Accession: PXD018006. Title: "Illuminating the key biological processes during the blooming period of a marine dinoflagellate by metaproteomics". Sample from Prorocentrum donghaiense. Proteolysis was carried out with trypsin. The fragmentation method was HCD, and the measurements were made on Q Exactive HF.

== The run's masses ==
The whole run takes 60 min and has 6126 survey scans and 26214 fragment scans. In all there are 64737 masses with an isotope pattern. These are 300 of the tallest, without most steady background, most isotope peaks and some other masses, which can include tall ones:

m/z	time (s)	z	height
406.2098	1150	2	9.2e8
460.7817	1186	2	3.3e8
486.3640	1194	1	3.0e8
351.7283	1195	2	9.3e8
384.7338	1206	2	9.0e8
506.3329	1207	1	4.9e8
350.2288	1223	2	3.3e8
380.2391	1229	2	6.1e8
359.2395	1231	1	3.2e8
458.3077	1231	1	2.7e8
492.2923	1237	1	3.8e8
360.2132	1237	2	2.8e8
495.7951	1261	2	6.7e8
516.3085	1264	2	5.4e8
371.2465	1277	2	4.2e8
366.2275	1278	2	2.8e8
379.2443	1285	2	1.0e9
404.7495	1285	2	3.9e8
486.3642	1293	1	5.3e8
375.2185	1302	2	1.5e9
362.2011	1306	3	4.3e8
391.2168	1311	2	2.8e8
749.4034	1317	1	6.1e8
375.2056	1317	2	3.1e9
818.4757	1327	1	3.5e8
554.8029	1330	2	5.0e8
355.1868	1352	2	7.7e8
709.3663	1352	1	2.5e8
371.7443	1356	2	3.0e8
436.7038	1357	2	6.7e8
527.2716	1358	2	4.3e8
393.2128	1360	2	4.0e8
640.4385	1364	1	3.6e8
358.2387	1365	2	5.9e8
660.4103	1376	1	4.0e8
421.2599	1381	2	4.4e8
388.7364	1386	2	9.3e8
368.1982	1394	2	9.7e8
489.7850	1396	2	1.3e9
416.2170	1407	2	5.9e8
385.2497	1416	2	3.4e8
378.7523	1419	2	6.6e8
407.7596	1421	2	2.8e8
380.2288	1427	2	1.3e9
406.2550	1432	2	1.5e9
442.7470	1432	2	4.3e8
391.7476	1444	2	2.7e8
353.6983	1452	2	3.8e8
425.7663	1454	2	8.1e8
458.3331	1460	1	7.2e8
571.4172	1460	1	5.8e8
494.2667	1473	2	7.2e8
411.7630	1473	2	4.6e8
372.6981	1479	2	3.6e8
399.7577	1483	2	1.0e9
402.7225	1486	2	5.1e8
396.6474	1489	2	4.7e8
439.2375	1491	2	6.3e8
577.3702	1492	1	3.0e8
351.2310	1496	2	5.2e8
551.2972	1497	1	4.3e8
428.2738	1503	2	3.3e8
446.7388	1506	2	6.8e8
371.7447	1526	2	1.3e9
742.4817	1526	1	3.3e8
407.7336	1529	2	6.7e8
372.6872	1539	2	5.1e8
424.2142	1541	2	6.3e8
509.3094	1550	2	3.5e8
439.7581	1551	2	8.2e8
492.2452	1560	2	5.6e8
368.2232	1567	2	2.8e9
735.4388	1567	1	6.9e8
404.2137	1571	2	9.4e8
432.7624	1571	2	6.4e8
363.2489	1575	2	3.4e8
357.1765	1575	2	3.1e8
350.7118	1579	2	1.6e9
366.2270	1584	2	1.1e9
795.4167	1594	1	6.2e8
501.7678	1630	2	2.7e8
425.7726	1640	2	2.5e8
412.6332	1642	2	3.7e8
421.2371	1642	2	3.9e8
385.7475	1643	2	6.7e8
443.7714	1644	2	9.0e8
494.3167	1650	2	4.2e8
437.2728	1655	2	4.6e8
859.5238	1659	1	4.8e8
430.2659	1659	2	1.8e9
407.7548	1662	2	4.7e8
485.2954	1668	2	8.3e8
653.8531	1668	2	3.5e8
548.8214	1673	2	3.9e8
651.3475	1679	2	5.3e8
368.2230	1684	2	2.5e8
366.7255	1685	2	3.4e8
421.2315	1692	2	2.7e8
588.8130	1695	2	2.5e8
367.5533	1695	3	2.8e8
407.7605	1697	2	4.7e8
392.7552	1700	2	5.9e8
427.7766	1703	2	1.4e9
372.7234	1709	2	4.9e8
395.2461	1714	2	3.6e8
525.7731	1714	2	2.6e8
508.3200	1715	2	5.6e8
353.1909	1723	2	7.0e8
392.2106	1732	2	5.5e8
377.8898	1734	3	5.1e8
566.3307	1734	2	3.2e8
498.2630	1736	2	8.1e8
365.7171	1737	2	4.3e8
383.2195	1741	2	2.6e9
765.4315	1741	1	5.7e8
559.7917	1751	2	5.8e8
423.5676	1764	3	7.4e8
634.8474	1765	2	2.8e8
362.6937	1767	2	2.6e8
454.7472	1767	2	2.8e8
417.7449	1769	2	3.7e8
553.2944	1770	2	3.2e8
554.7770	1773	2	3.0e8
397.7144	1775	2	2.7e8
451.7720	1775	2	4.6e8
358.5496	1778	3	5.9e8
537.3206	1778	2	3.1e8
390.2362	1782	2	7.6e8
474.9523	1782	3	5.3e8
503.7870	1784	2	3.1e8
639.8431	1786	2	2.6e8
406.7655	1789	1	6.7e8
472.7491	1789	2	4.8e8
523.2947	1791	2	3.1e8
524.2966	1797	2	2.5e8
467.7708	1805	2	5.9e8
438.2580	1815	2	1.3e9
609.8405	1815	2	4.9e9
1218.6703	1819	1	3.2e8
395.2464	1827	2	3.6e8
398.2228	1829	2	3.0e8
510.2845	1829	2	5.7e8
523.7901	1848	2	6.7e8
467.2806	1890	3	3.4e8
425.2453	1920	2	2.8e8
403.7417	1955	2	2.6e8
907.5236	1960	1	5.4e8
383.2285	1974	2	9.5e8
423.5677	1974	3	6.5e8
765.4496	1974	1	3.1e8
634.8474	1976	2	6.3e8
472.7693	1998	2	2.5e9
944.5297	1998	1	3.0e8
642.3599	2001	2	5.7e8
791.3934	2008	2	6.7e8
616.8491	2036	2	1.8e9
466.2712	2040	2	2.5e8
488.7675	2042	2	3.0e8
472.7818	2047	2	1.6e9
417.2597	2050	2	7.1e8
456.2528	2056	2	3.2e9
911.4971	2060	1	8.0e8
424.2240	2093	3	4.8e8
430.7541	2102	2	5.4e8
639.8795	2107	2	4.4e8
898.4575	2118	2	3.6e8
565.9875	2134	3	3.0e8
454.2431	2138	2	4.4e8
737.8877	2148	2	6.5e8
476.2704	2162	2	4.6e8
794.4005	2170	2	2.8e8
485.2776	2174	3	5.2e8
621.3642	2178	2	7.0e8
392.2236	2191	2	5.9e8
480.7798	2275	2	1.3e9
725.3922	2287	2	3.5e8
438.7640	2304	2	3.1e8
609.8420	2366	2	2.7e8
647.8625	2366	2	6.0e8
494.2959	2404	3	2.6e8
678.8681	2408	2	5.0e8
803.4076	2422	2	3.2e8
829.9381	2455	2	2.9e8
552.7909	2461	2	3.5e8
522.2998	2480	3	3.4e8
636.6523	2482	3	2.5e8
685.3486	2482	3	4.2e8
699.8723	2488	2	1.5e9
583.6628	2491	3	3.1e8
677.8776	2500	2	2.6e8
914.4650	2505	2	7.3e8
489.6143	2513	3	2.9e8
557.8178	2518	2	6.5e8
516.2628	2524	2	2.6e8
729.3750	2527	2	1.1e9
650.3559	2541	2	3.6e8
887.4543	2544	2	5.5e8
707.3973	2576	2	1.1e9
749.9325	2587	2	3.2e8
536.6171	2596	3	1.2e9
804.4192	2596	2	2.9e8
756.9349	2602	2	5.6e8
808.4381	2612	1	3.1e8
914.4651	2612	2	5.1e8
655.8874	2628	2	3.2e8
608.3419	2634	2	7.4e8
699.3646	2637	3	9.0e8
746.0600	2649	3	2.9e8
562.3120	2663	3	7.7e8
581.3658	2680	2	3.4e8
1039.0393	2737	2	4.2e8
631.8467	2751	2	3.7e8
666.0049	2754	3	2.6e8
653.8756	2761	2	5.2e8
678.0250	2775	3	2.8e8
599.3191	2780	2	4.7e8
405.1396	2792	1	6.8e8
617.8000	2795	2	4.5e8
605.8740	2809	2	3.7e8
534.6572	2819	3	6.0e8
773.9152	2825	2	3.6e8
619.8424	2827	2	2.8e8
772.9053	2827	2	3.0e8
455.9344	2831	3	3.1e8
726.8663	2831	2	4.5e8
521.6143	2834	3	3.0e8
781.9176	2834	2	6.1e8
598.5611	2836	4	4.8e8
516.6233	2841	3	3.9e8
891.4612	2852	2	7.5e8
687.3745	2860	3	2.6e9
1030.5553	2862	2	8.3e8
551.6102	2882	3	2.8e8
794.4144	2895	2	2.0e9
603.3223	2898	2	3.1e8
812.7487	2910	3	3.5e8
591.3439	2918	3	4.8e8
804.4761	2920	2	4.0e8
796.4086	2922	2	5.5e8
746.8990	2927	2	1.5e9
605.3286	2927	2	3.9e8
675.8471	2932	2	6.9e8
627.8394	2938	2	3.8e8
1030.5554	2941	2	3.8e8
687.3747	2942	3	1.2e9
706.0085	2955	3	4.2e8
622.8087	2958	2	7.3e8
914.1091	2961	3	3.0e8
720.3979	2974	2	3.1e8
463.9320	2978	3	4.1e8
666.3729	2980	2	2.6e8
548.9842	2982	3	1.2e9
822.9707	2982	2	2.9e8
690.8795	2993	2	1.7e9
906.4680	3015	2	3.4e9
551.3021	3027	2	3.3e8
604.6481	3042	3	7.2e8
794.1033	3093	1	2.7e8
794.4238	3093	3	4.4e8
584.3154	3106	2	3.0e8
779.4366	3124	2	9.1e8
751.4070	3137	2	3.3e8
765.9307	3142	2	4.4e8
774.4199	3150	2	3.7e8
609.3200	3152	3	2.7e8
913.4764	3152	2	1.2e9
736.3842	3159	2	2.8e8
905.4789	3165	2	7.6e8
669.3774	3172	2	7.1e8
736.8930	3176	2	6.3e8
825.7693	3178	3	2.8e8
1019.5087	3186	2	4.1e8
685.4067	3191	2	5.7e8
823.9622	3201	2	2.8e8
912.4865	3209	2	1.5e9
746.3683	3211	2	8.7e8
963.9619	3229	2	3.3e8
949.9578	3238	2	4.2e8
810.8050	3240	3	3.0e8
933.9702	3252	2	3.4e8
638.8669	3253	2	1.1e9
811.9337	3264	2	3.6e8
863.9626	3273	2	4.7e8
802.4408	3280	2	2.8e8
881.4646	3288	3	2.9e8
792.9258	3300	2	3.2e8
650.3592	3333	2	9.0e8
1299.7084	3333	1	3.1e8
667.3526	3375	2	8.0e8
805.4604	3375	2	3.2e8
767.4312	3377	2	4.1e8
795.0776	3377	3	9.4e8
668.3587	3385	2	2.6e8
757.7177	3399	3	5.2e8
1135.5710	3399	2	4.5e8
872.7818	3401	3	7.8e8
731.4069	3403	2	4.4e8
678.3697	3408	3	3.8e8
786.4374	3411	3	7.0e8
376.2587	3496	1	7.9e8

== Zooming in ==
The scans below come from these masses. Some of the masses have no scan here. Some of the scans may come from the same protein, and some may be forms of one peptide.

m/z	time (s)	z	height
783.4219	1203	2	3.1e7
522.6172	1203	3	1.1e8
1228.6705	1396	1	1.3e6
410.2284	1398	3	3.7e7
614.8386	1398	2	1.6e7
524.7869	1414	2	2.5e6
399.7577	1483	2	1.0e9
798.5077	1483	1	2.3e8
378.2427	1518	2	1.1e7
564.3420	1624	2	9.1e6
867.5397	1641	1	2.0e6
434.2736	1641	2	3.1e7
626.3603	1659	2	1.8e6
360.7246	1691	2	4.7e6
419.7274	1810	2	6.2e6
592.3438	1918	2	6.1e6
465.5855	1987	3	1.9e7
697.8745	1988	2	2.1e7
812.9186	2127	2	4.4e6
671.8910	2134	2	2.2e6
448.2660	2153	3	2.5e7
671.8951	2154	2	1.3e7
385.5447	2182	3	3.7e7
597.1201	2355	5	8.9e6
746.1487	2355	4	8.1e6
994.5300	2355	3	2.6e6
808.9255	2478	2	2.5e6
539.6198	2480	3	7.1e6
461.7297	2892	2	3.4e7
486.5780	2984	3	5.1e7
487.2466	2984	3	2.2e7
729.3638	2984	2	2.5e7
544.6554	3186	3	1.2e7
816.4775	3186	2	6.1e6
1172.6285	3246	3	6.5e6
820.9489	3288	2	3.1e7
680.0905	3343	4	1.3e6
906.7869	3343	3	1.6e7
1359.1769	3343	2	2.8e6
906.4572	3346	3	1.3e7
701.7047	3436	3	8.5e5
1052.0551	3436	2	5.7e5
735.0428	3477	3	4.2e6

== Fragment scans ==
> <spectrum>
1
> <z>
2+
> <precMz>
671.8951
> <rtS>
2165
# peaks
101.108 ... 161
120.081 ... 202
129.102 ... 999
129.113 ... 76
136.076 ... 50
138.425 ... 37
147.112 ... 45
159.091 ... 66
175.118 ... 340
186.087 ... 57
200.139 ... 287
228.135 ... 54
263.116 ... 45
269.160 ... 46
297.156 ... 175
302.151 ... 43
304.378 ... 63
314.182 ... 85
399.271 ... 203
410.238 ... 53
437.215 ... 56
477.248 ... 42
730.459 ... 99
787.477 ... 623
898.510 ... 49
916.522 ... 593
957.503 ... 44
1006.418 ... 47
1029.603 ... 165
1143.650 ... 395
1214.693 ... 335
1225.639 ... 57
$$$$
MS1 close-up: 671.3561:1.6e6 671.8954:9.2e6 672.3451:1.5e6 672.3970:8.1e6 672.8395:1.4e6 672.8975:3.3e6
Call: KANIEGPVFLVR
Est. probability: 0.99
Peak annotations: a1 at 101.108, F immonium at 120.081, R immonium at 129.113, y1 at 175.118, int(AN) at 186.087, b2 at 200.139, int(NI) at 228.135, b3-NH3 at 297.156, b3 at 314.182, b4-NH3 at 410.238, y6 at 730.459, y7 at 787.477, y8-H2O at 898.510, y8 at 916.522, y9 at 1029.603, y10 at 1143.650, y11 at 1214.693

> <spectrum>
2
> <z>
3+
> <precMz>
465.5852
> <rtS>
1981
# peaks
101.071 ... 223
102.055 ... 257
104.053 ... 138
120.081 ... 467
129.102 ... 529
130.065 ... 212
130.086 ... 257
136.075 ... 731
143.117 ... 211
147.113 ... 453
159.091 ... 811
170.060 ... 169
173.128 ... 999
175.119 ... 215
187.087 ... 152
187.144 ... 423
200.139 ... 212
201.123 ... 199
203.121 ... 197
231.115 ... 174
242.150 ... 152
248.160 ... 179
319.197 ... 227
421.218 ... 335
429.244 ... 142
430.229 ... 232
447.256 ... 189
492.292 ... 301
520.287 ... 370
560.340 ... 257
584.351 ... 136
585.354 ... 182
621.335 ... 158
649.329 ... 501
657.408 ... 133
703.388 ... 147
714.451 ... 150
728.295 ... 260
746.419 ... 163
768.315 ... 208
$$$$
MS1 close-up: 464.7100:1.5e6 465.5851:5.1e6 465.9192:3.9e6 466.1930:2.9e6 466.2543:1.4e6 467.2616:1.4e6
Call: RYTVEWLQATK
Est. probability: 0.99
Peak annotations: Q immonium at 101.071, E immonium at 102.055, y1-H2O at 129.102, y1-NH3 at 130.086, Y immonium at 136.075, y1 at 147.113, W immonium at 159.091, int(TV-CO) at 173.128, int(TV) at 201.123, int(LQ) at 242.150, y2 at 248.160, y3 at 319.197, b3 at 421.218, y4-H2O at 429.244, y4-NH3 at 430.229, y4 at 447.256, a4 at 492.292, b4 at 520.287, y5 at 560.340, a5 at 621.335, b5 at 649.329, y6 at 746.419

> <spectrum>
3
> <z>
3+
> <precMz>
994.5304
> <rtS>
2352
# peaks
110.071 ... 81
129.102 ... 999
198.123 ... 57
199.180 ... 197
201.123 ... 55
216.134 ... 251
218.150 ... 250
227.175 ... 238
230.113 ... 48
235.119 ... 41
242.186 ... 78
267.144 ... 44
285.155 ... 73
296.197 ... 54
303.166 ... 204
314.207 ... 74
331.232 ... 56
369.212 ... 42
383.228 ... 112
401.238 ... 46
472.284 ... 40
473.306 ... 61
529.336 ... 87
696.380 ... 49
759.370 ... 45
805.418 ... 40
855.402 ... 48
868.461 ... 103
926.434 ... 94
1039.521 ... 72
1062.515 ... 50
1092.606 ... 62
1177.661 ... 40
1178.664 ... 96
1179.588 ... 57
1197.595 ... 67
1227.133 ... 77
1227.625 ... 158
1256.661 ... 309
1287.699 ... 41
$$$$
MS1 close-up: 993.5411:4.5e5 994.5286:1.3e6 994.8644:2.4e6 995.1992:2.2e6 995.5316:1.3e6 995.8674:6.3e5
Call: LLSSKPTVAAFGDTHTVPHYSAVEAALKA
Est. probability: 0.90
Peak annotations: H immonium at 110.071, a2 at 199.180, y2-NH3 at 201.123, y2 at 218.150, b2 at 227.175, int(SSK-H2O) at 285.155, b3-H2O at 296.197, int(SSK) at 303.166, b3 at 314.207, y3 at 331.232, int(PTVA) at 369.212, b4-H2O at 383.228, b4 at 401.238, y5 at 473.306, b5 at 529.336, b16-NH3 2+ at 805.418, y24 2+ at 1227.133, y24 2+ 13C at 1227.625, y12 at 1256.661, b13 at 1287.699

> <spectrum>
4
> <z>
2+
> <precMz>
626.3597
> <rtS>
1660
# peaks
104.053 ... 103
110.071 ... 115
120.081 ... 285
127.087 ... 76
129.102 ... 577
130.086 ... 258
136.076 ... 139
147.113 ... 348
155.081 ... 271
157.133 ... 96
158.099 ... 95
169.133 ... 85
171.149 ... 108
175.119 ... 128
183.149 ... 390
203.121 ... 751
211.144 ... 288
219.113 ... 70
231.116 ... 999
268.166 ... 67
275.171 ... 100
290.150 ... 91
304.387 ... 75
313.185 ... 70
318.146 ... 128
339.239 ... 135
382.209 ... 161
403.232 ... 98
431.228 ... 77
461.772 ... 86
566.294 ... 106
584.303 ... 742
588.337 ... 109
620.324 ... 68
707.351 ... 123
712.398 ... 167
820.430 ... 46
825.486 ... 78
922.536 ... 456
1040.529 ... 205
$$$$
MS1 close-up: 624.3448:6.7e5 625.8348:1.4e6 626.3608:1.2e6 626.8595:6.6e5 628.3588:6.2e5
Call: MVVPLKPPDGAK
Est. probability: 0.99
Peak annotations: M immonium at 104.053, y1-H2O at 129.102, y1-NH3 at 130.086, y1 at 147.113, int(PL-CO) at 183.149, a2 at 203.121, int(PL) at 211.144, b2 at 231.116, y3 at 275.171, int(PLK) at 339.239, y9 2+ at 461.772, y6-H2O at 566.294, y6 at 584.303, y7 at 712.398, y8 at 825.486, y9 at 922.536

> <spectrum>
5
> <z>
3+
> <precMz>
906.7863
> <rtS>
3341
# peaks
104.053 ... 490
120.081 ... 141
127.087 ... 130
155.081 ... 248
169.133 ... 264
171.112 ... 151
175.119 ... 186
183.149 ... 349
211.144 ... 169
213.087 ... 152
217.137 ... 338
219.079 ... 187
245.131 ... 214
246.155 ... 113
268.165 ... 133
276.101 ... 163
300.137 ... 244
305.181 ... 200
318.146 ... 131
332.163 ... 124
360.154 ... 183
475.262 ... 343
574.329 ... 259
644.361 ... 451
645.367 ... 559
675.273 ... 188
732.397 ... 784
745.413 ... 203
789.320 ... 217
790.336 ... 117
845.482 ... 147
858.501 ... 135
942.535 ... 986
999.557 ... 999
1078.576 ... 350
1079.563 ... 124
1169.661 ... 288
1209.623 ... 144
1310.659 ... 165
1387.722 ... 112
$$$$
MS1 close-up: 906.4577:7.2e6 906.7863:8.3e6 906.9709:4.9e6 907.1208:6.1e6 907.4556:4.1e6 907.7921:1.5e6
Call: LMPDFWENPTVSMGLGPLSAVTQAR selected as M+1
Est. probability: 0.95
Peak annotations: M immonium at 104.053, F immonium at 120.081, int(GP-CO) at 127.087, int(GP) at 155.081, int(GL) at 171.112, y1 at 175.119, int(PL-CO) at 183.149, int(PL) at 211.144, int(PD) at 213.087, a2 at 217.137, int(SM) at 219.079, b2 at 245.131, y2 at 246.155, int(LGP) at 268.165, int(SMG) at 276.101, int(VSM-H2O) at 300.137, int(VSM) at 318.146, int(PDF) at 360.154, y4 at 475.262, y5 at 574.329, y6 at 645.367, int(PDFWE) at 675.273, y7 at 732.397, int(PDFWEN) at 789.320, y8 at 845.482, y9 at 942.535, y10 at 999.557, y12 at 1169.661, y14 at 1387.722

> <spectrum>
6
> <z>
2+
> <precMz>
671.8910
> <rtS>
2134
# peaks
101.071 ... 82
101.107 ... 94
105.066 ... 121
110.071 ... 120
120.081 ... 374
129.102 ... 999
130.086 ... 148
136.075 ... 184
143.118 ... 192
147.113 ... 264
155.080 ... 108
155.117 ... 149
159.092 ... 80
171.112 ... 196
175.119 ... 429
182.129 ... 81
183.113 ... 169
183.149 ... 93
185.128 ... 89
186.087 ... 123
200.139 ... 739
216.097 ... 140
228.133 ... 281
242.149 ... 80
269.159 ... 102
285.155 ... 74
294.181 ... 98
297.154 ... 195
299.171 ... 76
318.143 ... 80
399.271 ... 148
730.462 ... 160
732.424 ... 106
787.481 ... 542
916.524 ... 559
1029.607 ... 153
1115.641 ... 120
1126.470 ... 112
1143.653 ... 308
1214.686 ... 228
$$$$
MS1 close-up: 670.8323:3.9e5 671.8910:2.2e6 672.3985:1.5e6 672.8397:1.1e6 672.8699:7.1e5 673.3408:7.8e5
The same precursor as scan 1. The peaks in common include that scan's b2, y1, y6, y7, y8, y9, y10 and y11.
Call: KANIEGPVFLVR
Est. probability: 0.90
Peak annotations: a1 at 101.107, F immonium at 120.081, int(GP) at 155.080, y1 at 175.119, b2-H2O at 182.129, b2-NH3 at 183.113, int(AN) at 186.087, b2 at 200.139, int(NI) at 228.133, b3-NH3 at 297.154, int(ANI) at 299.171, y6 at 730.462, y7 at 787.481, y8 at 916.524, y9 at 1029.607, y10 at 1143.653, y11 at 1214.686

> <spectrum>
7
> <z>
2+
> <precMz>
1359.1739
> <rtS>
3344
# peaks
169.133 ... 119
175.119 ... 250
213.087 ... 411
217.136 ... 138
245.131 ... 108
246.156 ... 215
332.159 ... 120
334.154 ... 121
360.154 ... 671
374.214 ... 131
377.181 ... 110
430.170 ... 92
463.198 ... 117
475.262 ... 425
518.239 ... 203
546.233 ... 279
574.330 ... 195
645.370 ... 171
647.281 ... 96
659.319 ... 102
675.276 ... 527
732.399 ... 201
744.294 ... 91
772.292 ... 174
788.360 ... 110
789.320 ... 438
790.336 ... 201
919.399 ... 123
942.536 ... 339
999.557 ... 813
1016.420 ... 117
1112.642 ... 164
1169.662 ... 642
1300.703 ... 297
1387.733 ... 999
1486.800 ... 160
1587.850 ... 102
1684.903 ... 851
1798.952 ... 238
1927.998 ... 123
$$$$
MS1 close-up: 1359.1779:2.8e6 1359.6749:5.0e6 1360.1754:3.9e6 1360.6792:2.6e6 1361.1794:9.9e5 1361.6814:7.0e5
Call: LMPDFWENPTVSMGLGPLSAVTQAR
Est. probability: 0.99
Peak annotations: y1 at 175.119, int(PD) at 213.087, a2 at 217.136, b2 at 245.131, y2 at 246.156, int(FW) at 334.154, int(PDF) at 360.154, y3 at 374.214, int(WEN) at 430.170, int(FWE) at 463.198, y4 at 475.262, int(PDFW) at 546.233, y5 at 574.330, y6 at 645.370, int(PDFWE) at 675.276, y7 at 732.399, int(PDFWEN) at 789.320, b7 at 919.399, y9 at 942.536, y10 at 999.557, b8-NH3 at 1016.420, y11 at 1112.642, y12 at 1169.662, y13 at 1300.703, y14 at 1387.733, y15 at 1486.800, y16 at 1587.850, y17 at 1684.903, y18 at 1798.952, y19 at 1927.998

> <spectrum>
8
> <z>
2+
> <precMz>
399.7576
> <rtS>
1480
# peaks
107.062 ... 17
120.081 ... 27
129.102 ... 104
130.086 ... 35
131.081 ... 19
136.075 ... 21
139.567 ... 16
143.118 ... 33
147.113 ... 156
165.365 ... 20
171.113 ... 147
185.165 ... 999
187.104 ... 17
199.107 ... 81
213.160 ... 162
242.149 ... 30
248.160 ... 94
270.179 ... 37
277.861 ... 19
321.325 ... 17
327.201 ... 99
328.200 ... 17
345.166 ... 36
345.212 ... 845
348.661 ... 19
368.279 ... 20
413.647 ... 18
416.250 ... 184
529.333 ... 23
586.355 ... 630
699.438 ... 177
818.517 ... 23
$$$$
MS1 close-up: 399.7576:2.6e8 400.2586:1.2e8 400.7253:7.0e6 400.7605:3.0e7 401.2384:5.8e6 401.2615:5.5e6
Call: VLGLAPTK
Est. probability: 0.99
Peak annotations: y1-H2O at 129.102, y1-NH3 at 130.086, int(LG-CO) at 143.118, y1 at 147.113, int(LG) at 171.113, a2 at 185.165, int(PT) at 199.107, b2 at 213.160, int(GLA) at 242.149, y2 at 248.160, b3 at 270.179, y3-H2O at 327.201, y3 at 345.212, y4 at 416.250, y5 at 529.333, y6 at 586.355, y7 at 699.438

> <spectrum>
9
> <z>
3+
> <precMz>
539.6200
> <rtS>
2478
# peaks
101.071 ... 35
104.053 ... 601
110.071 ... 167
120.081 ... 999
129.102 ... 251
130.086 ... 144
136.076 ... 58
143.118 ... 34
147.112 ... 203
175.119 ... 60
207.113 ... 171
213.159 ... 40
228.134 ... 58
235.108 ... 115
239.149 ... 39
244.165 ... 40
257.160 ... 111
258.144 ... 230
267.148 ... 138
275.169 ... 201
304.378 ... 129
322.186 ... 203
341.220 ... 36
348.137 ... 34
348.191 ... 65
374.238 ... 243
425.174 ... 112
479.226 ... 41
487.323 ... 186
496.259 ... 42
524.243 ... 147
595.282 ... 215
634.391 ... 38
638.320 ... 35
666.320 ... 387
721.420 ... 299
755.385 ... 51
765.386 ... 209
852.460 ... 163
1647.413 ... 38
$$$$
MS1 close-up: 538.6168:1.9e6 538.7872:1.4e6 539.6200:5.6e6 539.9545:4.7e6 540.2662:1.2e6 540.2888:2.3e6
Call: ASEHVAAVMSFIVQK
Est. probability: 0.99
Peak annotations: Q immonium at 101.071, M immonium at 104.053, H immonium at 110.071, F immonium at 120.081, y1-H2O at 129.102, y1-NH3 at 130.086, y1 at 147.112, int(SF-CO) at 207.113, int(IV) at 213.159, int(VQ) at 228.134, int(SF) at 235.108, y4 2+ at 244.165, y2-H2O at 257.160, y2-NH3 at 258.144, y2 at 275.169, int(IVQ) at 341.220, int(SFI) at 348.191, y3 at 374.238, b4 at 425.174, y4 at 487.323, b5 at 524.243, b6 at 595.282, y5 at 634.391, a7 at 638.320, b7 at 666.320, y6 at 721.420, b8 at 765.386, y7 at 852.460

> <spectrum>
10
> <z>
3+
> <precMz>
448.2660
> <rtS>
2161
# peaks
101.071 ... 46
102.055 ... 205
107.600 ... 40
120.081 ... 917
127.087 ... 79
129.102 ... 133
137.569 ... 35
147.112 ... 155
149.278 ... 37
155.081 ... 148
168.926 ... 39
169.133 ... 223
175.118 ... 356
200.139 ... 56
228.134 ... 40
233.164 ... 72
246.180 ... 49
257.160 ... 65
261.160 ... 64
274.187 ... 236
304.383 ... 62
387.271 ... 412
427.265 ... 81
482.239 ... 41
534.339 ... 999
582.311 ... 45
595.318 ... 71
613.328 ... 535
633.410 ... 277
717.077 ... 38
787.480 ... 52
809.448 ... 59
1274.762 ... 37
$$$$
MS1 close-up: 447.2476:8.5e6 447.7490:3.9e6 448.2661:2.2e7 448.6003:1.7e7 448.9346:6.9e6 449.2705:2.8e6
Same neutral mass as scan 1, at another charge and at about the same time. Recurring here: that scan's b2, y1 and y7.
Call: KANIEGPVFLVR
Est. probability: 0.99
Peak annotations: E immonium at 102.055, F immonium at 120.081, int(GP-CO) at 127.087, int(GP) at 155.081, y1 at 175.118, b2 at 200.139, int(NI) at 228.134, int(FL-CO) at 233.164, y2-NH3 at 257.160, int(FL) at 261.160, y2 at 274.187, y3 at 387.271, b4 at 427.265, y4 at 534.339, b6-H2O at 595.318, b6 at 613.328, y5 at 633.410, y7 at 787.480, b8 at 809.448

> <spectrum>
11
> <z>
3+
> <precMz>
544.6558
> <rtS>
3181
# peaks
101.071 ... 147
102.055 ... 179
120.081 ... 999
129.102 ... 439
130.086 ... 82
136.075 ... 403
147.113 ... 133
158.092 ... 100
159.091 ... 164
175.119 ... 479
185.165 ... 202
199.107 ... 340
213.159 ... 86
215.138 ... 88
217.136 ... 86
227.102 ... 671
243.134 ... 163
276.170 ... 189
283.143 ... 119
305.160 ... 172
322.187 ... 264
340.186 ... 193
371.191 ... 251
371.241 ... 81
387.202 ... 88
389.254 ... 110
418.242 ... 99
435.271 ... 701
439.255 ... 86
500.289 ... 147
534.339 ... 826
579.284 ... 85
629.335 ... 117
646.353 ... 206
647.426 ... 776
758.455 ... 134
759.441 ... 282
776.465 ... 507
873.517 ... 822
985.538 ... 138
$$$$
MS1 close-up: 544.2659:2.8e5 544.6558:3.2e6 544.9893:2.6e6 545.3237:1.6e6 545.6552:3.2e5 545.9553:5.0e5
Call: FK(me)VEQLPEIVLFR
Est. probability: 0.35
Other possibilities: FKVE(me)QLPEIVLFR, 0.30
These differ only in where the modification sits.
Peak annotations for the first candidate: Q immonium at 101.071, E immonium at 102.055, F immonium at 120.081, y1-NH3 at 158.092, y1 at 175.119, int(IV-CO) at 185.165, int(PE-CO) at 199.107, int(IV) at 213.159, int(EI-CO) at 215.138, int(PE) at 227.102, int(EI) at 243.134, y2-NH3 at 305.160, y2 at 322.187, int(LPE) at 340.186, int(EQL) at 371.191, b3-H2O at 371.241, b3 at 389.254, y3-NH3 at 418.242, y3 at 435.271, int(PEIV) at 439.255, b4-H2O at 500.289, y4 at 534.339, b5-NH3 at 629.335, b5 at 646.353, y5 at 647.426, y6-H2O at 758.455, b6 at 759.441, y6 at 776.465, y7 at 873.517, b8 at 985.538

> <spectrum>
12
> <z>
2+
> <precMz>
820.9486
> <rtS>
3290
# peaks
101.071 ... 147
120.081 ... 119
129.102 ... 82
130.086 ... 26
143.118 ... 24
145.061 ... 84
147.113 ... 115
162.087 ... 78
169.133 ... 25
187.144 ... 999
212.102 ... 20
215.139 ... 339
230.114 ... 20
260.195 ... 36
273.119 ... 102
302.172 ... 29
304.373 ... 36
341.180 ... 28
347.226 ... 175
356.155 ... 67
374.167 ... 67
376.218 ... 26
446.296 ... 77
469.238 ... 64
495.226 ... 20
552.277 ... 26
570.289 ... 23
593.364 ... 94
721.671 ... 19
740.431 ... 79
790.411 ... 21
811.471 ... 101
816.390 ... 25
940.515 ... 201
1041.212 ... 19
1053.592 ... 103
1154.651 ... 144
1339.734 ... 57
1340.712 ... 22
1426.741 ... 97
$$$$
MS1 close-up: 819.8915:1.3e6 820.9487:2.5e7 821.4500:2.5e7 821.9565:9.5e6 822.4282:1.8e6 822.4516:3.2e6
Call: unassigned

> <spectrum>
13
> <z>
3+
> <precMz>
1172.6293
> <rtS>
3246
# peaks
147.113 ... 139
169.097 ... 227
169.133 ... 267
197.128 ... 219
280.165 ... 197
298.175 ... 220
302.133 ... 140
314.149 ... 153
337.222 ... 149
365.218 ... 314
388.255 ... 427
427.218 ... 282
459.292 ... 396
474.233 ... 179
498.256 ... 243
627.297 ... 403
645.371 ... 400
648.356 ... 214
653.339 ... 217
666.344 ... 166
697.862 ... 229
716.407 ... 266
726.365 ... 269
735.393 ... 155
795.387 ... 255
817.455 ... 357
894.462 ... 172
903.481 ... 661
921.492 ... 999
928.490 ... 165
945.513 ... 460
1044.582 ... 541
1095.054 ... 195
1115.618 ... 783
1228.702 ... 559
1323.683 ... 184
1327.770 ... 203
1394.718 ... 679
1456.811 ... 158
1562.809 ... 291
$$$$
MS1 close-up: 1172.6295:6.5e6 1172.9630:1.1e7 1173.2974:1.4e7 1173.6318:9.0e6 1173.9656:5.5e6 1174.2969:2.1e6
Call: IFLHHSSVPFSAAPAPVTEAEVIAVQTAWAGAIK
Est. probability: 0.75
Peak annotations: y1 at 147.113, int(AP) at 169.097, int(VP-CO) at 169.133, int(VP) at 197.128, int(PVT-H2O) at 280.165, int(PVT) at 298.175, int(TEA) at 302.133, int(PAPV) at 365.218, y4 at 388.255, int(PVTE) at 427.218, y5 at 459.292, int(PFSAA) at 474.233, int(PVTEA) at 498.256, int(PVTEAE) at 627.297, y6 at 645.371, b5 at 648.356, b12-H2O 2+ at 653.339, b13 2+ at 697.862, y7 at 716.407, b6 at 735.393, y8 at 817.455, b8-H2O at 903.481, b8 at 921.492, y9-NH3 at 928.490, y9 at 945.513, y10 at 1044.582, b21 2+ at 1095.054, y11 at 1115.618, y12 at 1228.702, b12 at 1323.683, y13 at 1327.770, b13 at 1394.718, y14 at 1456.811, b15 at 1562.809

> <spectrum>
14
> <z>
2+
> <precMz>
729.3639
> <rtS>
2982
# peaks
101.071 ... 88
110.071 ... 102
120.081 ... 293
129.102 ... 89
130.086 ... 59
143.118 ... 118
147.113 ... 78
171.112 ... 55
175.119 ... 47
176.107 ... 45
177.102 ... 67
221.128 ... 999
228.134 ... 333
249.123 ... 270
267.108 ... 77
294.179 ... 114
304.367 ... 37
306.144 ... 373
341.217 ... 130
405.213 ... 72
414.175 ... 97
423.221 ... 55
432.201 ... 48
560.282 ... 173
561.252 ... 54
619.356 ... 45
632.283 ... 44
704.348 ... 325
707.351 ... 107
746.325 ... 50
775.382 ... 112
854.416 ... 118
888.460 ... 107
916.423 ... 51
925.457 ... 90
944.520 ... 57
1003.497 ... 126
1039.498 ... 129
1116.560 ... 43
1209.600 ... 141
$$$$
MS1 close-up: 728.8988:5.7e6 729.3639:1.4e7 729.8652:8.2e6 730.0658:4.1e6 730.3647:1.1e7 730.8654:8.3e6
Call: TFGLNAFFHEFK
Est. probability: 0.99
Peak annotations: H immonium at 110.071, F immonium at 120.081, y1-H2O at 129.102, y1-NH3 at 130.086, int(GL-CO) at 143.118, y1 at 147.113, int(GL) at 171.112, a2 at 221.128, int(LN) at 228.134, b2 at 249.123, int(HE) at 267.108, y2 at 294.179, b3 at 306.144, y3-H2O at 405.213, int(FHE) at 414.175, y3 at 423.221, int(FFH) at 432.201, y4 at 560.282, y5 at 707.351, y6 at 854.416, y7 at 925.457, y8 at 1039.498, y10 at 1209.600

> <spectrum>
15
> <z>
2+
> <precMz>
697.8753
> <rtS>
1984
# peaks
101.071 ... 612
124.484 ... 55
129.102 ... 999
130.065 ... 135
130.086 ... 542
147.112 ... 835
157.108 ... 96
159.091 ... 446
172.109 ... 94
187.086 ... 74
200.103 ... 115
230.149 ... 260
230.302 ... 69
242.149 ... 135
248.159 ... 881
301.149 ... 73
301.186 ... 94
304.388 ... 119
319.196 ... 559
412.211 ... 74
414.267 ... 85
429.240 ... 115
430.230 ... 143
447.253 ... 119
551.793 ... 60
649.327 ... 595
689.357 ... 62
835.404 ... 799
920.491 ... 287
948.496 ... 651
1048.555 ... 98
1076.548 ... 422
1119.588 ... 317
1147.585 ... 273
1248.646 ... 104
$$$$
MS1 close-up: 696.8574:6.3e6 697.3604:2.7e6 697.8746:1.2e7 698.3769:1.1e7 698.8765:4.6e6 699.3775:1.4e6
The same neutral mass as scan 2, at another charge and at about the same time. Recurring here: that scan's b5, y1, y2, y3 and y4.
Call: RYTVEWLQATK
Est. probability: 0.99
Peak annotations: Q immonium at 101.071, y1-H2O at 129.102, y1-NH3 at 130.086, y1 at 147.112, W immonium at 159.091, int(QA-CO) at 172.109, int(QA) at 200.103, y2-H2O at 230.149, int(LQ) at 242.149, y2 at 248.159, int(QAT) at 301.149, y3-H2O at 301.186, y3 at 319.196, y4-H2O at 429.240, y4-NH3 at 430.230, y4 at 447.253, b5 at 649.327, parent-NH3 2+ at 689.357, b6 at 835.404, a7 at 920.491, b7 at 948.496, a8 at 1048.555, b8 at 1076.548, a9 at 1119.588, b9 at 1147.585, b10 at 1248.646

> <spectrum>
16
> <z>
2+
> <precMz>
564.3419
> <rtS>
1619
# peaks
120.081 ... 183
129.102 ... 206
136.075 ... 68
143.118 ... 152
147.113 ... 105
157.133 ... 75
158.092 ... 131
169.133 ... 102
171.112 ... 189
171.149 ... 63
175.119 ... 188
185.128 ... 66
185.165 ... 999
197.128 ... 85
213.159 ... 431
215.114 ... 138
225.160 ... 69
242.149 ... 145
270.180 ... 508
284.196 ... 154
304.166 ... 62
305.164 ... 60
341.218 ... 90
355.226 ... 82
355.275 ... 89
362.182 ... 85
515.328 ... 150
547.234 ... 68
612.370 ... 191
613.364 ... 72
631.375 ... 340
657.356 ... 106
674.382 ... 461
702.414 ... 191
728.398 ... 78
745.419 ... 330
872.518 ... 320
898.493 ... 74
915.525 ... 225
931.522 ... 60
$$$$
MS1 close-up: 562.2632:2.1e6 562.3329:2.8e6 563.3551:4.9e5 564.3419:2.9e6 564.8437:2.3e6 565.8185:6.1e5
Compared with scan 8, this peptide measures about 329.17 Da heavier. Shared peaks include that scan's b2, b3 and y1. Shifted by that mass: that scan's y3 to 674.382 (y6 here), y4 to 745.419 (y7 here), y6 to 915.525 (y9 here).
Call: VLGLAPTK(carb)TGK
Est. probability: 0.90
Peak annotations: y1-H2O at 129.102, int(LG-CO) at 143.118, y1 at 147.113, int(LA-CO) at 157.133, int(LG) at 171.112, int(LA) at 185.128, a2 at 185.165, b2 at 213.159, int(GLA) at 242.149, b3 at 270.180, int(LGL) at 284.196, y6-NH3 at 657.356, y6 at 674.382, y7-NH3 at 728.398, y7 at 745.419, y9-NH3 at 898.493, y9 at 915.525

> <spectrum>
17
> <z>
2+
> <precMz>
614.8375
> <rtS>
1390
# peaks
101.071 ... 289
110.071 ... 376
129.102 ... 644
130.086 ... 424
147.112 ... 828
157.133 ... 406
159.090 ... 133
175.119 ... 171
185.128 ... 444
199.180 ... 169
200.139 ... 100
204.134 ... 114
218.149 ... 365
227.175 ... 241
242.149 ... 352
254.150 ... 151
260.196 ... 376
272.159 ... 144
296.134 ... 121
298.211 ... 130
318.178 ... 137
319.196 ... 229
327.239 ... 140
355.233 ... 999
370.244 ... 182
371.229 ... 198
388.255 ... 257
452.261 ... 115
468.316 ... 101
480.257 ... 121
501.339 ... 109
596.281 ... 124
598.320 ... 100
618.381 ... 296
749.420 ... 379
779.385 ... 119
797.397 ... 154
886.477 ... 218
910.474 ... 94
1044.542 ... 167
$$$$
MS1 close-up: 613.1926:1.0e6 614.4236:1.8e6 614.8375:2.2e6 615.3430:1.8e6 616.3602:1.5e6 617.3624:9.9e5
Call: IASAHMSVLTAK
Est. probability: 0.99
Peak annotations: H immonium at 110.071, y1-H2O at 129.102, y1-NH3 at 130.086, y1 at 147.112, a2 at 157.133, b2 at 185.128, y2-H2O at 200.139, y2 at 218.149, b3-H2O at 254.150, b3 at 272.159, int(SAH) at 296.134, y3 at 319.196, a5 at 452.261, b5 at 480.257, y6 at 618.381, y7 at 749.420, b8-H2O at 779.385, b8 at 797.397, y8 at 886.477, b9 at 910.474, y10 at 1044.542

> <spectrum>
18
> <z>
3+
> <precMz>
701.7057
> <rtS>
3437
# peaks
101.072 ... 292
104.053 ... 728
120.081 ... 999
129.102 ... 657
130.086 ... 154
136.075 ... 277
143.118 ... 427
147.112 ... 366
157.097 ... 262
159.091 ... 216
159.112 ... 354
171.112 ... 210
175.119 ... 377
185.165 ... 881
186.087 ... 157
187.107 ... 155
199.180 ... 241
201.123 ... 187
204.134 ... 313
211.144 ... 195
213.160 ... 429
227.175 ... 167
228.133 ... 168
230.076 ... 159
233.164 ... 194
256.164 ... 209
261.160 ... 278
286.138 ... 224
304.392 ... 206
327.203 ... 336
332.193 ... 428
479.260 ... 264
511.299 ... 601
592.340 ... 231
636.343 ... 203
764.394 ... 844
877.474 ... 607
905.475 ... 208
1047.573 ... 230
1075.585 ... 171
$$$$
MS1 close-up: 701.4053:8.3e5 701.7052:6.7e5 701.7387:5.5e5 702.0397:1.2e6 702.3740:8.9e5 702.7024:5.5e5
Call: VIEGPLMQGMGIIGDLFGAGK
Est. probability: 0.90
Peak annotations: Q immonium at 101.072, M immonium at 104.053, F immonium at 120.081, y1-H2O at 129.102, y1-NH3 at 130.086, int(GI-CO) at 143.118, y1 at 147.112, int(GI) at 171.112, a2 at 185.165, int(QG) at 186.087, y2-NH3 at 187.107, int(II-CO) at 199.180, y2 at 204.134, int(PL) at 211.144, b2 at 213.160, int(II) at 227.175, int(LF-CO) at 233.164, int(LF) at 261.160, int(IGD) at 286.138, y4 at 332.193, y5 at 479.260, y6 at 592.340, y8 at 764.394, y9 at 877.474, y11 at 1047.573

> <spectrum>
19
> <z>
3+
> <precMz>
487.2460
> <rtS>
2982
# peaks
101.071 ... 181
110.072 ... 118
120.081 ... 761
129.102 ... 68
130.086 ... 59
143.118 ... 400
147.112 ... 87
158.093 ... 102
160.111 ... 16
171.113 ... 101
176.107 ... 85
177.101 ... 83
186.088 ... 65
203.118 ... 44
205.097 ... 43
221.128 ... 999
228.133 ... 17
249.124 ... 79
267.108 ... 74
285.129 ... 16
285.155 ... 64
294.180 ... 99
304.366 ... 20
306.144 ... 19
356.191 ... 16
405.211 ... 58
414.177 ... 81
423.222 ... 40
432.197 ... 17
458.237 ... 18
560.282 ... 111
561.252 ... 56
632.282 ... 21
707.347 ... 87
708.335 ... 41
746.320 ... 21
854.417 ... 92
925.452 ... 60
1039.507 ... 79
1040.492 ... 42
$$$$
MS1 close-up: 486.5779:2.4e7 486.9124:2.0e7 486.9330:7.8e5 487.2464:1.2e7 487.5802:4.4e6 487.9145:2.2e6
Call: TFGLNAFFHEFK selected as M+2
Est. probability: 0.98
Peak annotations: H immonium at 110.072, F immonium at 120.081, y1-H2O at 129.102, y1-NH3 at 130.086, int(GL-CO) at 143.118, y1 at 147.112, int(NA-CO) at 158.093, int(GL) at 171.113, int(FG-CO) at 177.101, int(NA) at 186.088, int(FG) at 205.097, a2 at 221.128, int(LN) at 228.133, b2 at 249.124, int(HE) at 267.108, int(GLN) at 285.155, y2 at 294.180, b3 at 306.144, int(GLNA) at 356.191, y3-H2O at 405.211, int(FHE) at 414.177, y3 at 423.222, y4 at 560.282, y5 at 707.347, y6 at 854.417, y7 at 925.452, y8 at 1039.507

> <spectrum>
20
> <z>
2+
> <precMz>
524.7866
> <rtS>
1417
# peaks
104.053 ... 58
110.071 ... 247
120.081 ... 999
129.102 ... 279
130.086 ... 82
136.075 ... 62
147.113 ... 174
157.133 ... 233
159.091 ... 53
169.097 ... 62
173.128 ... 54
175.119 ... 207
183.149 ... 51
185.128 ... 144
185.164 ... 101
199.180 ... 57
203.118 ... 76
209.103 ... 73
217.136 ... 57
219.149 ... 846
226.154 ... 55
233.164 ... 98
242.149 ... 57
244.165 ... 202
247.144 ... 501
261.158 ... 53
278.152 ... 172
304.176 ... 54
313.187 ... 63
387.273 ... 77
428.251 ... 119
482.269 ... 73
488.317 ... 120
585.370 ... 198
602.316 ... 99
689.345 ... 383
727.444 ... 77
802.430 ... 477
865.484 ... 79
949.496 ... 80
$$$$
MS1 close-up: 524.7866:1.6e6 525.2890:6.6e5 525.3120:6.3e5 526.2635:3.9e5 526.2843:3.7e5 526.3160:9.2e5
Call: VFLSSSPSPK
Est. probability: 0.99
Peak annotations: F immonium at 120.081, y1-H2O at 129.102, y1-NH3 at 130.086, y1 at 147.113, a2 at 219.149, y2-H2O at 226.154, int(FL-CO) at 233.164, y2 at 244.165, b2 at 247.144, int(FL) at 261.158, y3-H2O at 313.187, y4 at 428.251, y6 at 602.316, y7 at 689.345, y8 at 802.430, y9 at 949.496

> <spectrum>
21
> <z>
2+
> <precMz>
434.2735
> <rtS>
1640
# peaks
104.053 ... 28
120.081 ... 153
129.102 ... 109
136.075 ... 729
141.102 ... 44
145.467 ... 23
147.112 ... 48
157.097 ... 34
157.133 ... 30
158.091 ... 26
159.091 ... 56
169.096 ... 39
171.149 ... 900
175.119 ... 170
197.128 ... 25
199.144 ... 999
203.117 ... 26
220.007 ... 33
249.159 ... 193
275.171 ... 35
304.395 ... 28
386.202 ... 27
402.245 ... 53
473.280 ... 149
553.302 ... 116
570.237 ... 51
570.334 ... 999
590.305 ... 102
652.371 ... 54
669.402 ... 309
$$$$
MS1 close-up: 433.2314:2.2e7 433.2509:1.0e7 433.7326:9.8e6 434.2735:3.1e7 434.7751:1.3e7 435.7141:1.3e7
Call: VVVPALNR
Est. probability: 0.90
Peak annotations: int(PA-CO) at 141.102, y1-NH3 at 158.091, int(PA) at 169.096, a2 at 171.149, y1 at 175.119, int(VP) at 197.128, b2 at 199.144, y3 at 402.245, y4 at 473.280, y5-NH3 at 553.302, y5 at 570.334, y6-NH3 at 652.371, y6 at 669.402

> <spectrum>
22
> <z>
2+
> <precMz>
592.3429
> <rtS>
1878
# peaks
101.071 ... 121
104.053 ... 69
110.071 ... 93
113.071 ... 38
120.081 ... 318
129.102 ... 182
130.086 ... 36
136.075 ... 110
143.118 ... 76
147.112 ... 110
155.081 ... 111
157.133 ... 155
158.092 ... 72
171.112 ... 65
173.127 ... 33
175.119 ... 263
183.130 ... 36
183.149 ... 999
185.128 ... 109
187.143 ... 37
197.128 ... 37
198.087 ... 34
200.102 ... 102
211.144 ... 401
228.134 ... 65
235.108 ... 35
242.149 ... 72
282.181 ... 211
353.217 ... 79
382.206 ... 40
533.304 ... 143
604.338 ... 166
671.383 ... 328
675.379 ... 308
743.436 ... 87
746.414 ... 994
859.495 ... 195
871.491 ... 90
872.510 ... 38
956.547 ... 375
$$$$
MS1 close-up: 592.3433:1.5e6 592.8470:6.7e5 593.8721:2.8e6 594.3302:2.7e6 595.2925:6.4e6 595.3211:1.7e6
Call: AGVPIAAATSGLR
Est. probability: 0.99
Peak annotations: a2 at 101.071, y1-NH3 at 158.092, y1 at 175.119, b3 at 228.134, int(PIA) at 282.181, int(PIAA) at 353.217, y5 at 533.304, y6 at 604.338, y7 at 675.379, y8 at 746.414, y9 at 859.495, y10 at 956.547

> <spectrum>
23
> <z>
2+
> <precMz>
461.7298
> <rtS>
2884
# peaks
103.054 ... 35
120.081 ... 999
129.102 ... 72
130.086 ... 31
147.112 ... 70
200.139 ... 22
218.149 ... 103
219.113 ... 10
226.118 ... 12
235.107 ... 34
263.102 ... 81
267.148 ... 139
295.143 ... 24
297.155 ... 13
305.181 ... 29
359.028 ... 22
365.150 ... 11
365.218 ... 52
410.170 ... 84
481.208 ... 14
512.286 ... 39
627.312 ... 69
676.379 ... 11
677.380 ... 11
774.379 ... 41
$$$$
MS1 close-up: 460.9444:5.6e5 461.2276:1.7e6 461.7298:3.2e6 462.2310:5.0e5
Call: FFDFFAK selected as M+1
Est. probability: 0.99
Peak annotations: F immonium at 120.081, y1-H2O at 129.102, y1-NH3 at 130.086, y1 at 147.112, y2-H2O at 200.139, y2 at 218.149, int(FA) at 219.113, int(FD-CO) at 235.107, int(FD) at 263.102, a2 at 267.148, b2 at 295.143, y3 at 365.218, b3 at 410.170, int(DFFA) at 481.208, y4 at 512.286, y5 at 627.312, y6 at 774.379

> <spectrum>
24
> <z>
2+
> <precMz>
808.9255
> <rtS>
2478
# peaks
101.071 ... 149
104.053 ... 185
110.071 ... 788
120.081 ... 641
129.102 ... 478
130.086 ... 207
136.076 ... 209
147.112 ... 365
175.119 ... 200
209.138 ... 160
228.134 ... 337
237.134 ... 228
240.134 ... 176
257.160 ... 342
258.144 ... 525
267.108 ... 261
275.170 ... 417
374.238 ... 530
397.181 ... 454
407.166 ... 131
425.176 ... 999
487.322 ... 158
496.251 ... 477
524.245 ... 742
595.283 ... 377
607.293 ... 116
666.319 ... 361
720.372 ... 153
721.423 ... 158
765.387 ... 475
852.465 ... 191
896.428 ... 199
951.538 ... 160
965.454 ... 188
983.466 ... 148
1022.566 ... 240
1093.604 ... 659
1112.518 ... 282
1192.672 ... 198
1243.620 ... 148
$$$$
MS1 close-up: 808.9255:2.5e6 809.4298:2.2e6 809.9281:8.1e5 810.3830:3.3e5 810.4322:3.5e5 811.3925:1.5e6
Same neutral mass as scan 9, in a different charge state and at about the same time. Shared peaks include that scan's b7, b8, y1, y2, y3, y4, y6 and y7.
Call: ASEHVAAVMSFIVQK
Est. probability: 0.99
Peak annotations: Q immonium at 101.071, M immonium at 104.053, H immonium at 110.071, F immonium at 120.081, y1-H2O at 129.102, y1-NH3 at 130.086, y1 at 147.112, int(HV-CO) at 209.138, int(VQ) at 228.134, int(HV) at 237.134, y2-H2O at 257.160, y2-NH3 at 258.144, int(EH) at 267.108, y2 at 275.170, y3 at 374.238, a4 at 397.181, b4-H2O at 407.166, b4 at 425.176, y4 at 487.322, a5 at 496.251, b5 at 524.245, b6 at 595.283, b7 at 666.319, y6 at 721.423, b8 at 765.387, y7 at 852.465, b9 at 896.428, y8 at 951.538, b10-H2O at 965.454, b10 at 983.466, y9 at 1022.566, y10 at 1093.604, b11-H2O at 1112.518, y11 at 1192.672, b12 at 1243.620

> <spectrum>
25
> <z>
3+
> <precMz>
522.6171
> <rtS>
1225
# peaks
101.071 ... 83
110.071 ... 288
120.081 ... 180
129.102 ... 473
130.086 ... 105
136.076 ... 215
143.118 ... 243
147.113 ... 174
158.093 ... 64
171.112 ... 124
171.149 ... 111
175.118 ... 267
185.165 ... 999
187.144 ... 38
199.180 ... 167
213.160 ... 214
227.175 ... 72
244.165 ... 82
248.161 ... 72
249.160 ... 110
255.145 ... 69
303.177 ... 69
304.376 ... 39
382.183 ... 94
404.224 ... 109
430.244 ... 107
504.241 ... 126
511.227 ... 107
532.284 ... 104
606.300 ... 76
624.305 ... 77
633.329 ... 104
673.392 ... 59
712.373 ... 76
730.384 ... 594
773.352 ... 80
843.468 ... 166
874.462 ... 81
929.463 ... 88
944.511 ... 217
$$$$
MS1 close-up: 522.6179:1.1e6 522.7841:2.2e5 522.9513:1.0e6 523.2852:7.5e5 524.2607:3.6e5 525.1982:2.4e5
Call: VIGTNHTLPTQTAGR
Est. probability: 0.99
Peak annotations: Q immonium at 101.071, H immonium at 110.071, int(IG-CO) at 143.118, y1-NH3 at 158.093, int(IG) at 171.112, y1 at 175.118, a2 at 185.165, b2 at 213.160, y3 at 303.177, y4 at 404.224, y5 at 532.284, y6 at 633.329, y7-H2O at 712.373, y7 at 730.384, y8 at 843.468, y9 at 944.511

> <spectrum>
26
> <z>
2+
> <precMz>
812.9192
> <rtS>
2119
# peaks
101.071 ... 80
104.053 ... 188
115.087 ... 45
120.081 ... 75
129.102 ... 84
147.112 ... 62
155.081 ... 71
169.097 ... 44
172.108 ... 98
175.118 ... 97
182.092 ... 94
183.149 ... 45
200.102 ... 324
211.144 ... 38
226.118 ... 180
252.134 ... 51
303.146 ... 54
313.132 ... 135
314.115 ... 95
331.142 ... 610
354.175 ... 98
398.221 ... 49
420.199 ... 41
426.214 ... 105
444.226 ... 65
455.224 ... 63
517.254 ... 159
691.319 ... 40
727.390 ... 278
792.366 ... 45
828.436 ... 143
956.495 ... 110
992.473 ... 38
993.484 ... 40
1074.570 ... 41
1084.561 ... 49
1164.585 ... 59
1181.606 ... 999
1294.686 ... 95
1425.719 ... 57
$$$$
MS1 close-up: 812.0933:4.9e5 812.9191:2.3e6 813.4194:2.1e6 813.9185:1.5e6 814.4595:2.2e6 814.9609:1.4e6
Call: QAMLPQQTPLPNMR
Est. probability: 0.99
Peak annotations: a1 at 101.071, M immonium at 104.053, a2 at 172.108, y1 at 175.118, b2-H2O at 182.092, int(LP-CO) at 183.149, b2 at 200.102, int(LP) at 211.144, int(PQ) at 226.118, a3 at 303.146, b3-H2O at 313.132, b3-NH3 at 314.115, b3 at 331.142, int(PQQ) at 354.175, y3 at 420.199, b4-H2O at 426.214, b4 at 444.226, int(PQQT) at 455.224, y4 at 517.254, y6 at 727.390, y7 at 828.436, y8 at 956.495, y9 at 1084.561, y10-NH3 at 1164.585, y10 at 1181.606, y11 at 1294.686, y12 at 1425.719

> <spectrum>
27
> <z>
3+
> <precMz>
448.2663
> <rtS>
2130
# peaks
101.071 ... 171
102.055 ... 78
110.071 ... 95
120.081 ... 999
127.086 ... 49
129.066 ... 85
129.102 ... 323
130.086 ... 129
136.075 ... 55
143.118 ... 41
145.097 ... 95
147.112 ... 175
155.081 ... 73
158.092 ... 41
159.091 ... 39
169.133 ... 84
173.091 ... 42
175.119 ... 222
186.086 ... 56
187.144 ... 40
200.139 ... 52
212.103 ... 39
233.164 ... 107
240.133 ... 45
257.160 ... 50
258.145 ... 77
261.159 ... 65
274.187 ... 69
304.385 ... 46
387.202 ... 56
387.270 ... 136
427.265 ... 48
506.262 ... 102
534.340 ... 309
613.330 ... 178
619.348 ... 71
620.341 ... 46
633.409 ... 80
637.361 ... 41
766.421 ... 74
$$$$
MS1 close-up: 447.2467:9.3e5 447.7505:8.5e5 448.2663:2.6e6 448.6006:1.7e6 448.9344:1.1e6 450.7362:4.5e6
Same precursor as scan 10. Shared peaks include that scan's b2, b4, b6, y1, y2, y3, y4 and y5.
Call: KANIEGPVFLVR
Est. probability: 0.99
Peak annotations: E immonium at 102.055, F immonium at 120.081, int(GP-CO) at 127.086, int(GP) at 155.081, y1-NH3 at 158.092, y1 at 175.119, int(AN) at 186.086, b2 at 200.139, int(FL-CO) at 233.164, y2-NH3 at 257.160, int(FL) at 261.159, y2 at 274.187, y3 at 387.270, b4 at 427.265, y4 at 534.340, b6 at 613.330, y5 at 633.409

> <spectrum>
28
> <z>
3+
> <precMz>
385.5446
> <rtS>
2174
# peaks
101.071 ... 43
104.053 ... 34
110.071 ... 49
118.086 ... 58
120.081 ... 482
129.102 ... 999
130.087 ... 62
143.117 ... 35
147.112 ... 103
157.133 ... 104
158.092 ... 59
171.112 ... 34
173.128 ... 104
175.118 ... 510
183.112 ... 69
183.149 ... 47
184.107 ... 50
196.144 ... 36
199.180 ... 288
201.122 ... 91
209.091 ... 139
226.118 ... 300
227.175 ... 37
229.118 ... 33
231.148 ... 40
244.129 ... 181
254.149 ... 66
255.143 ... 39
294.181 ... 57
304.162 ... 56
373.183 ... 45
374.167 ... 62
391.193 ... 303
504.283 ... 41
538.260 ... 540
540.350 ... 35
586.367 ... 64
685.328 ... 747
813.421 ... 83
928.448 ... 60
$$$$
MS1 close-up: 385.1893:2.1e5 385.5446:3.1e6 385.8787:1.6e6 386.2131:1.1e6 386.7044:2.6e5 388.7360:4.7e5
Call: LLDKFFSER
Est. probability: 0.75
Peak annotations: F immonium at 120.081, y1-NH3 at 158.092, y1 at 175.118, a2 at 199.180, int(LD-CO) at 201.122, b2 at 227.175, int(LD) at 229.118, int(DK) at 244.129, y2 at 304.162, y3-H2O at 373.183, y3-NH3 at 374.167, y3 at 391.193, int(LDKF) at 504.283, y4 at 538.260, y5 at 685.328, y6 at 813.421, y7 at 928.448

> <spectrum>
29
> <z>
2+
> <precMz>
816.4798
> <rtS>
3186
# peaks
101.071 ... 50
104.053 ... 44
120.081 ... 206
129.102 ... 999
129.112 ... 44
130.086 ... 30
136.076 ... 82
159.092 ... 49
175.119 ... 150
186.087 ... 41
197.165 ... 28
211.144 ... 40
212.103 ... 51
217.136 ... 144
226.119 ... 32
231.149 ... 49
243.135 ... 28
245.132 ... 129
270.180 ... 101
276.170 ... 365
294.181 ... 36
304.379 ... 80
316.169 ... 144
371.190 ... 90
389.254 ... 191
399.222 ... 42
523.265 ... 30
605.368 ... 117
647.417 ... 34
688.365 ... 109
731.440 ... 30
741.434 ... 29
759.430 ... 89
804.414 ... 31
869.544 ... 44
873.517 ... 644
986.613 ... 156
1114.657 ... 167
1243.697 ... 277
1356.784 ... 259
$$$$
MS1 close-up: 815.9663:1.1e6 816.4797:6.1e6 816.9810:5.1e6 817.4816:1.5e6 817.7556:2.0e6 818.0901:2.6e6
Call: none found

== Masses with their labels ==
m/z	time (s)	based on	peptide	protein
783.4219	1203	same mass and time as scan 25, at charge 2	VIGTNHTLPTQTAGR	Histidinol dehydrogenase (A0ABN9V5J4)
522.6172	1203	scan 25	VIGTNHTLPTQTAGR	Histidinol dehydrogenase (A0ABN9V5J4)
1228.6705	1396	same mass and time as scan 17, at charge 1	IASAHMSVLTAK	Histidinol dehydrogenase (A0ABN9V5J4)
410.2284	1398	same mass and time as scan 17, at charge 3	IASAHMSVLTAK	Histidinol dehydrogenase (A0ABN9V5J4)
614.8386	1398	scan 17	IASAHMSVLTAK	Histidinol dehydrogenase (A0ABN9V5J4)
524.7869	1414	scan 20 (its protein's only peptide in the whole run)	VFLSSSPSPK	AAA+ ATPase domain-containing protein (A0ABN9WNZ4) (rests on one peptide)
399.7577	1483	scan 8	VLGLAPTK	Ribosomal eL28/Mak16 domain-containing protein (A0ABN9SY92)
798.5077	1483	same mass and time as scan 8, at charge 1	VLGLAPTK	Ribosomal eL28/Mak16 domain-containing protein (A0ABN9SY92)
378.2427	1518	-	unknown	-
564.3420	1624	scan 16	VLGLAPTK(carb)TGK	Ribosomal eL28/Mak16 domain-containing protein (A0ABN9SY92)
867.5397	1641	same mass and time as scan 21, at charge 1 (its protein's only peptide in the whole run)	VVVPALNR	Uncharacterized protein (A0ABN9YGI8) (rests on one peptide)
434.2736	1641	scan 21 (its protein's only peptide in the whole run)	VVVPALNR	Uncharacterized protein (A0ABN9YGI8) (rests on one peptide)
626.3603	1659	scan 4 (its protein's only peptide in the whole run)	MVVPLKPPDGAK	Protein YIPF (A0ABN9WC42) (rests on one peptide)
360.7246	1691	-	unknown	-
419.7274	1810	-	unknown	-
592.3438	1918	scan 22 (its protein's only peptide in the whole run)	AGVPIAAATSGLR	Uncharacterized protein (A0ABN9U5J2) (rests on one peptide)
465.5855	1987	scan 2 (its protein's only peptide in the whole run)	RYTVEWLQATK	Protein S-acyltransferase (A0ABN9S0Q3) (rests on one peptide)
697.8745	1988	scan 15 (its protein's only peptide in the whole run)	RYTVEWLQATK	Protein S-acyltransferase (A0ABN9S0Q3) (rests on one peptide)
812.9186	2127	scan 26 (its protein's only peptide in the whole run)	QAMLPQQTPLPNMR	CSD domain-containing protein (A0ABN9UWB6) (rests on one peptide)
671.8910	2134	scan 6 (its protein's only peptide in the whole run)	KANIEGPVFLVR	WH1 domain-containing protein (A0ABN9QX16) (rests on one peptide)
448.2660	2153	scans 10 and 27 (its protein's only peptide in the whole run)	KANIEGPVFLVR	WH1 domain-containing protein (A0ABN9QX16) (rests on one peptide)
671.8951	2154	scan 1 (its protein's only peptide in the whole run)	KANIEGPVFLVR	WH1 domain-containing protein (A0ABN9QX16) (rests on one peptide)
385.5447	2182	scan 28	LLDKFFSER (uncertain)	-
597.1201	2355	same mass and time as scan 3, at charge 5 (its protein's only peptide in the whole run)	LLSSKPTVAAFGDTHTVPHYSAVEAALKA	Mitochondrial-processing peptidase subunit alpha (A0ABN9RM74) (rests on one peptide)
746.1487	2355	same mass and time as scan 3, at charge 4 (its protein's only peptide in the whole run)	LLSSKPTVAAFGDTHTVPHYSAVEAALKA	Mitochondrial-processing peptidase subunit alpha (A0ABN9RM74) (rests on one peptide)
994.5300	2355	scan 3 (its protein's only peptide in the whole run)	LLSSKPTVAAFGDTHTVPHYSAVEAALKA	Mitochondrial-processing peptidase subunit alpha (A0ABN9RM74) (rests on one peptide)
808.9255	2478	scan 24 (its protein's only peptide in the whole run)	ASEHVAAVMSFIVQK	Mitofilin (A0ABN9XRE1) (rests on one peptide)
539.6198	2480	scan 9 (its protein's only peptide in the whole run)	ASEHVAAVMSFIVQK	Mitofilin (A0ABN9XRE1) (rests on one peptide)
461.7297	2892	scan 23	FFDFFAK selected as M+1	EF-hand domain-containing protein (A0ABN9Q086)
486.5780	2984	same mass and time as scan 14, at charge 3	TFGLNAFFHEFK	EF-hand domain-containing protein (A0ABN9Q086)
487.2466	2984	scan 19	TFGLNAFFHEFK selected as M+2	EF-hand domain-containing protein (A0ABN9Q086)
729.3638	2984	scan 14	TFGLNAFFHEFK	EF-hand domain-containing protein (A0ABN9Q086)
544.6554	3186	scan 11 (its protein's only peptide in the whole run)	FK(me)VEQLPEIVLFR (only a guess)	Thioredoxin domain-containing protein (A0ABN9VFY2), if the peptide is right (rests on one peptide)
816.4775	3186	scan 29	unknown	-
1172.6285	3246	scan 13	IFLHHSSVPFSAAPAPVTEAEVIAVQTAWAGAIK (uncertain)	-
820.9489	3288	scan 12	unknown	-
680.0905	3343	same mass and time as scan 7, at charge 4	LMPDFWENPTVSMGLGPLSAVTQAR	EF-hand domain-containing protein (A0ABN9Q086)
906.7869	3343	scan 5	LMPDFWENPTVSMGLGPLSAVTQAR selected as M+1	EF-hand domain-containing protein (A0ABN9Q086)
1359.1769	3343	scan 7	LMPDFWENPTVSMGLGPLSAVTQAR	EF-hand domain-containing protein (A0ABN9Q086)
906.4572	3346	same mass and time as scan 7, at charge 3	LMPDFWENPTVSMGLGPLSAVTQAR	EF-hand domain-containing protein (A0ABN9Q086)
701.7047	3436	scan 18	VIEGPLMQGMGIIGDLFGAGK	methionine synthase (A0ABN9W1V3)
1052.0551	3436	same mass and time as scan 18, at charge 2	VIEGPLMQGMGIIGDLFGAGK	methionine synthase (A0ABN9W1V3)
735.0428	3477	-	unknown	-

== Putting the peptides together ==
- Scans 5, 7, 14, 19 and 23: 3 peptides of EF-hand domain-containing protein (PCOR1329_LOCUS7427, A0ABN9Q086, Prorocentrum cordatum). These scans cover residues 153-159, 383-407 and 738-749 of its 912 residues.
- Scans 8 and 16: 2 peptides of Ribosomal eL28/Mak16 domain-containing protein (PCOR1329_LOCUS33691, A0ABN9SY92, Prorocentrum cordatum). These scans cover residues 305-315 of its 444 residues.
- Scans 17 and 25: 2 peptides of Histidinol dehydrogenase (PCOR1329_LOCUS54749, A0ABN9V5J4, Prorocentrum cordatum). These scans cover residues 233-244 and 461-475 of its 554 residues.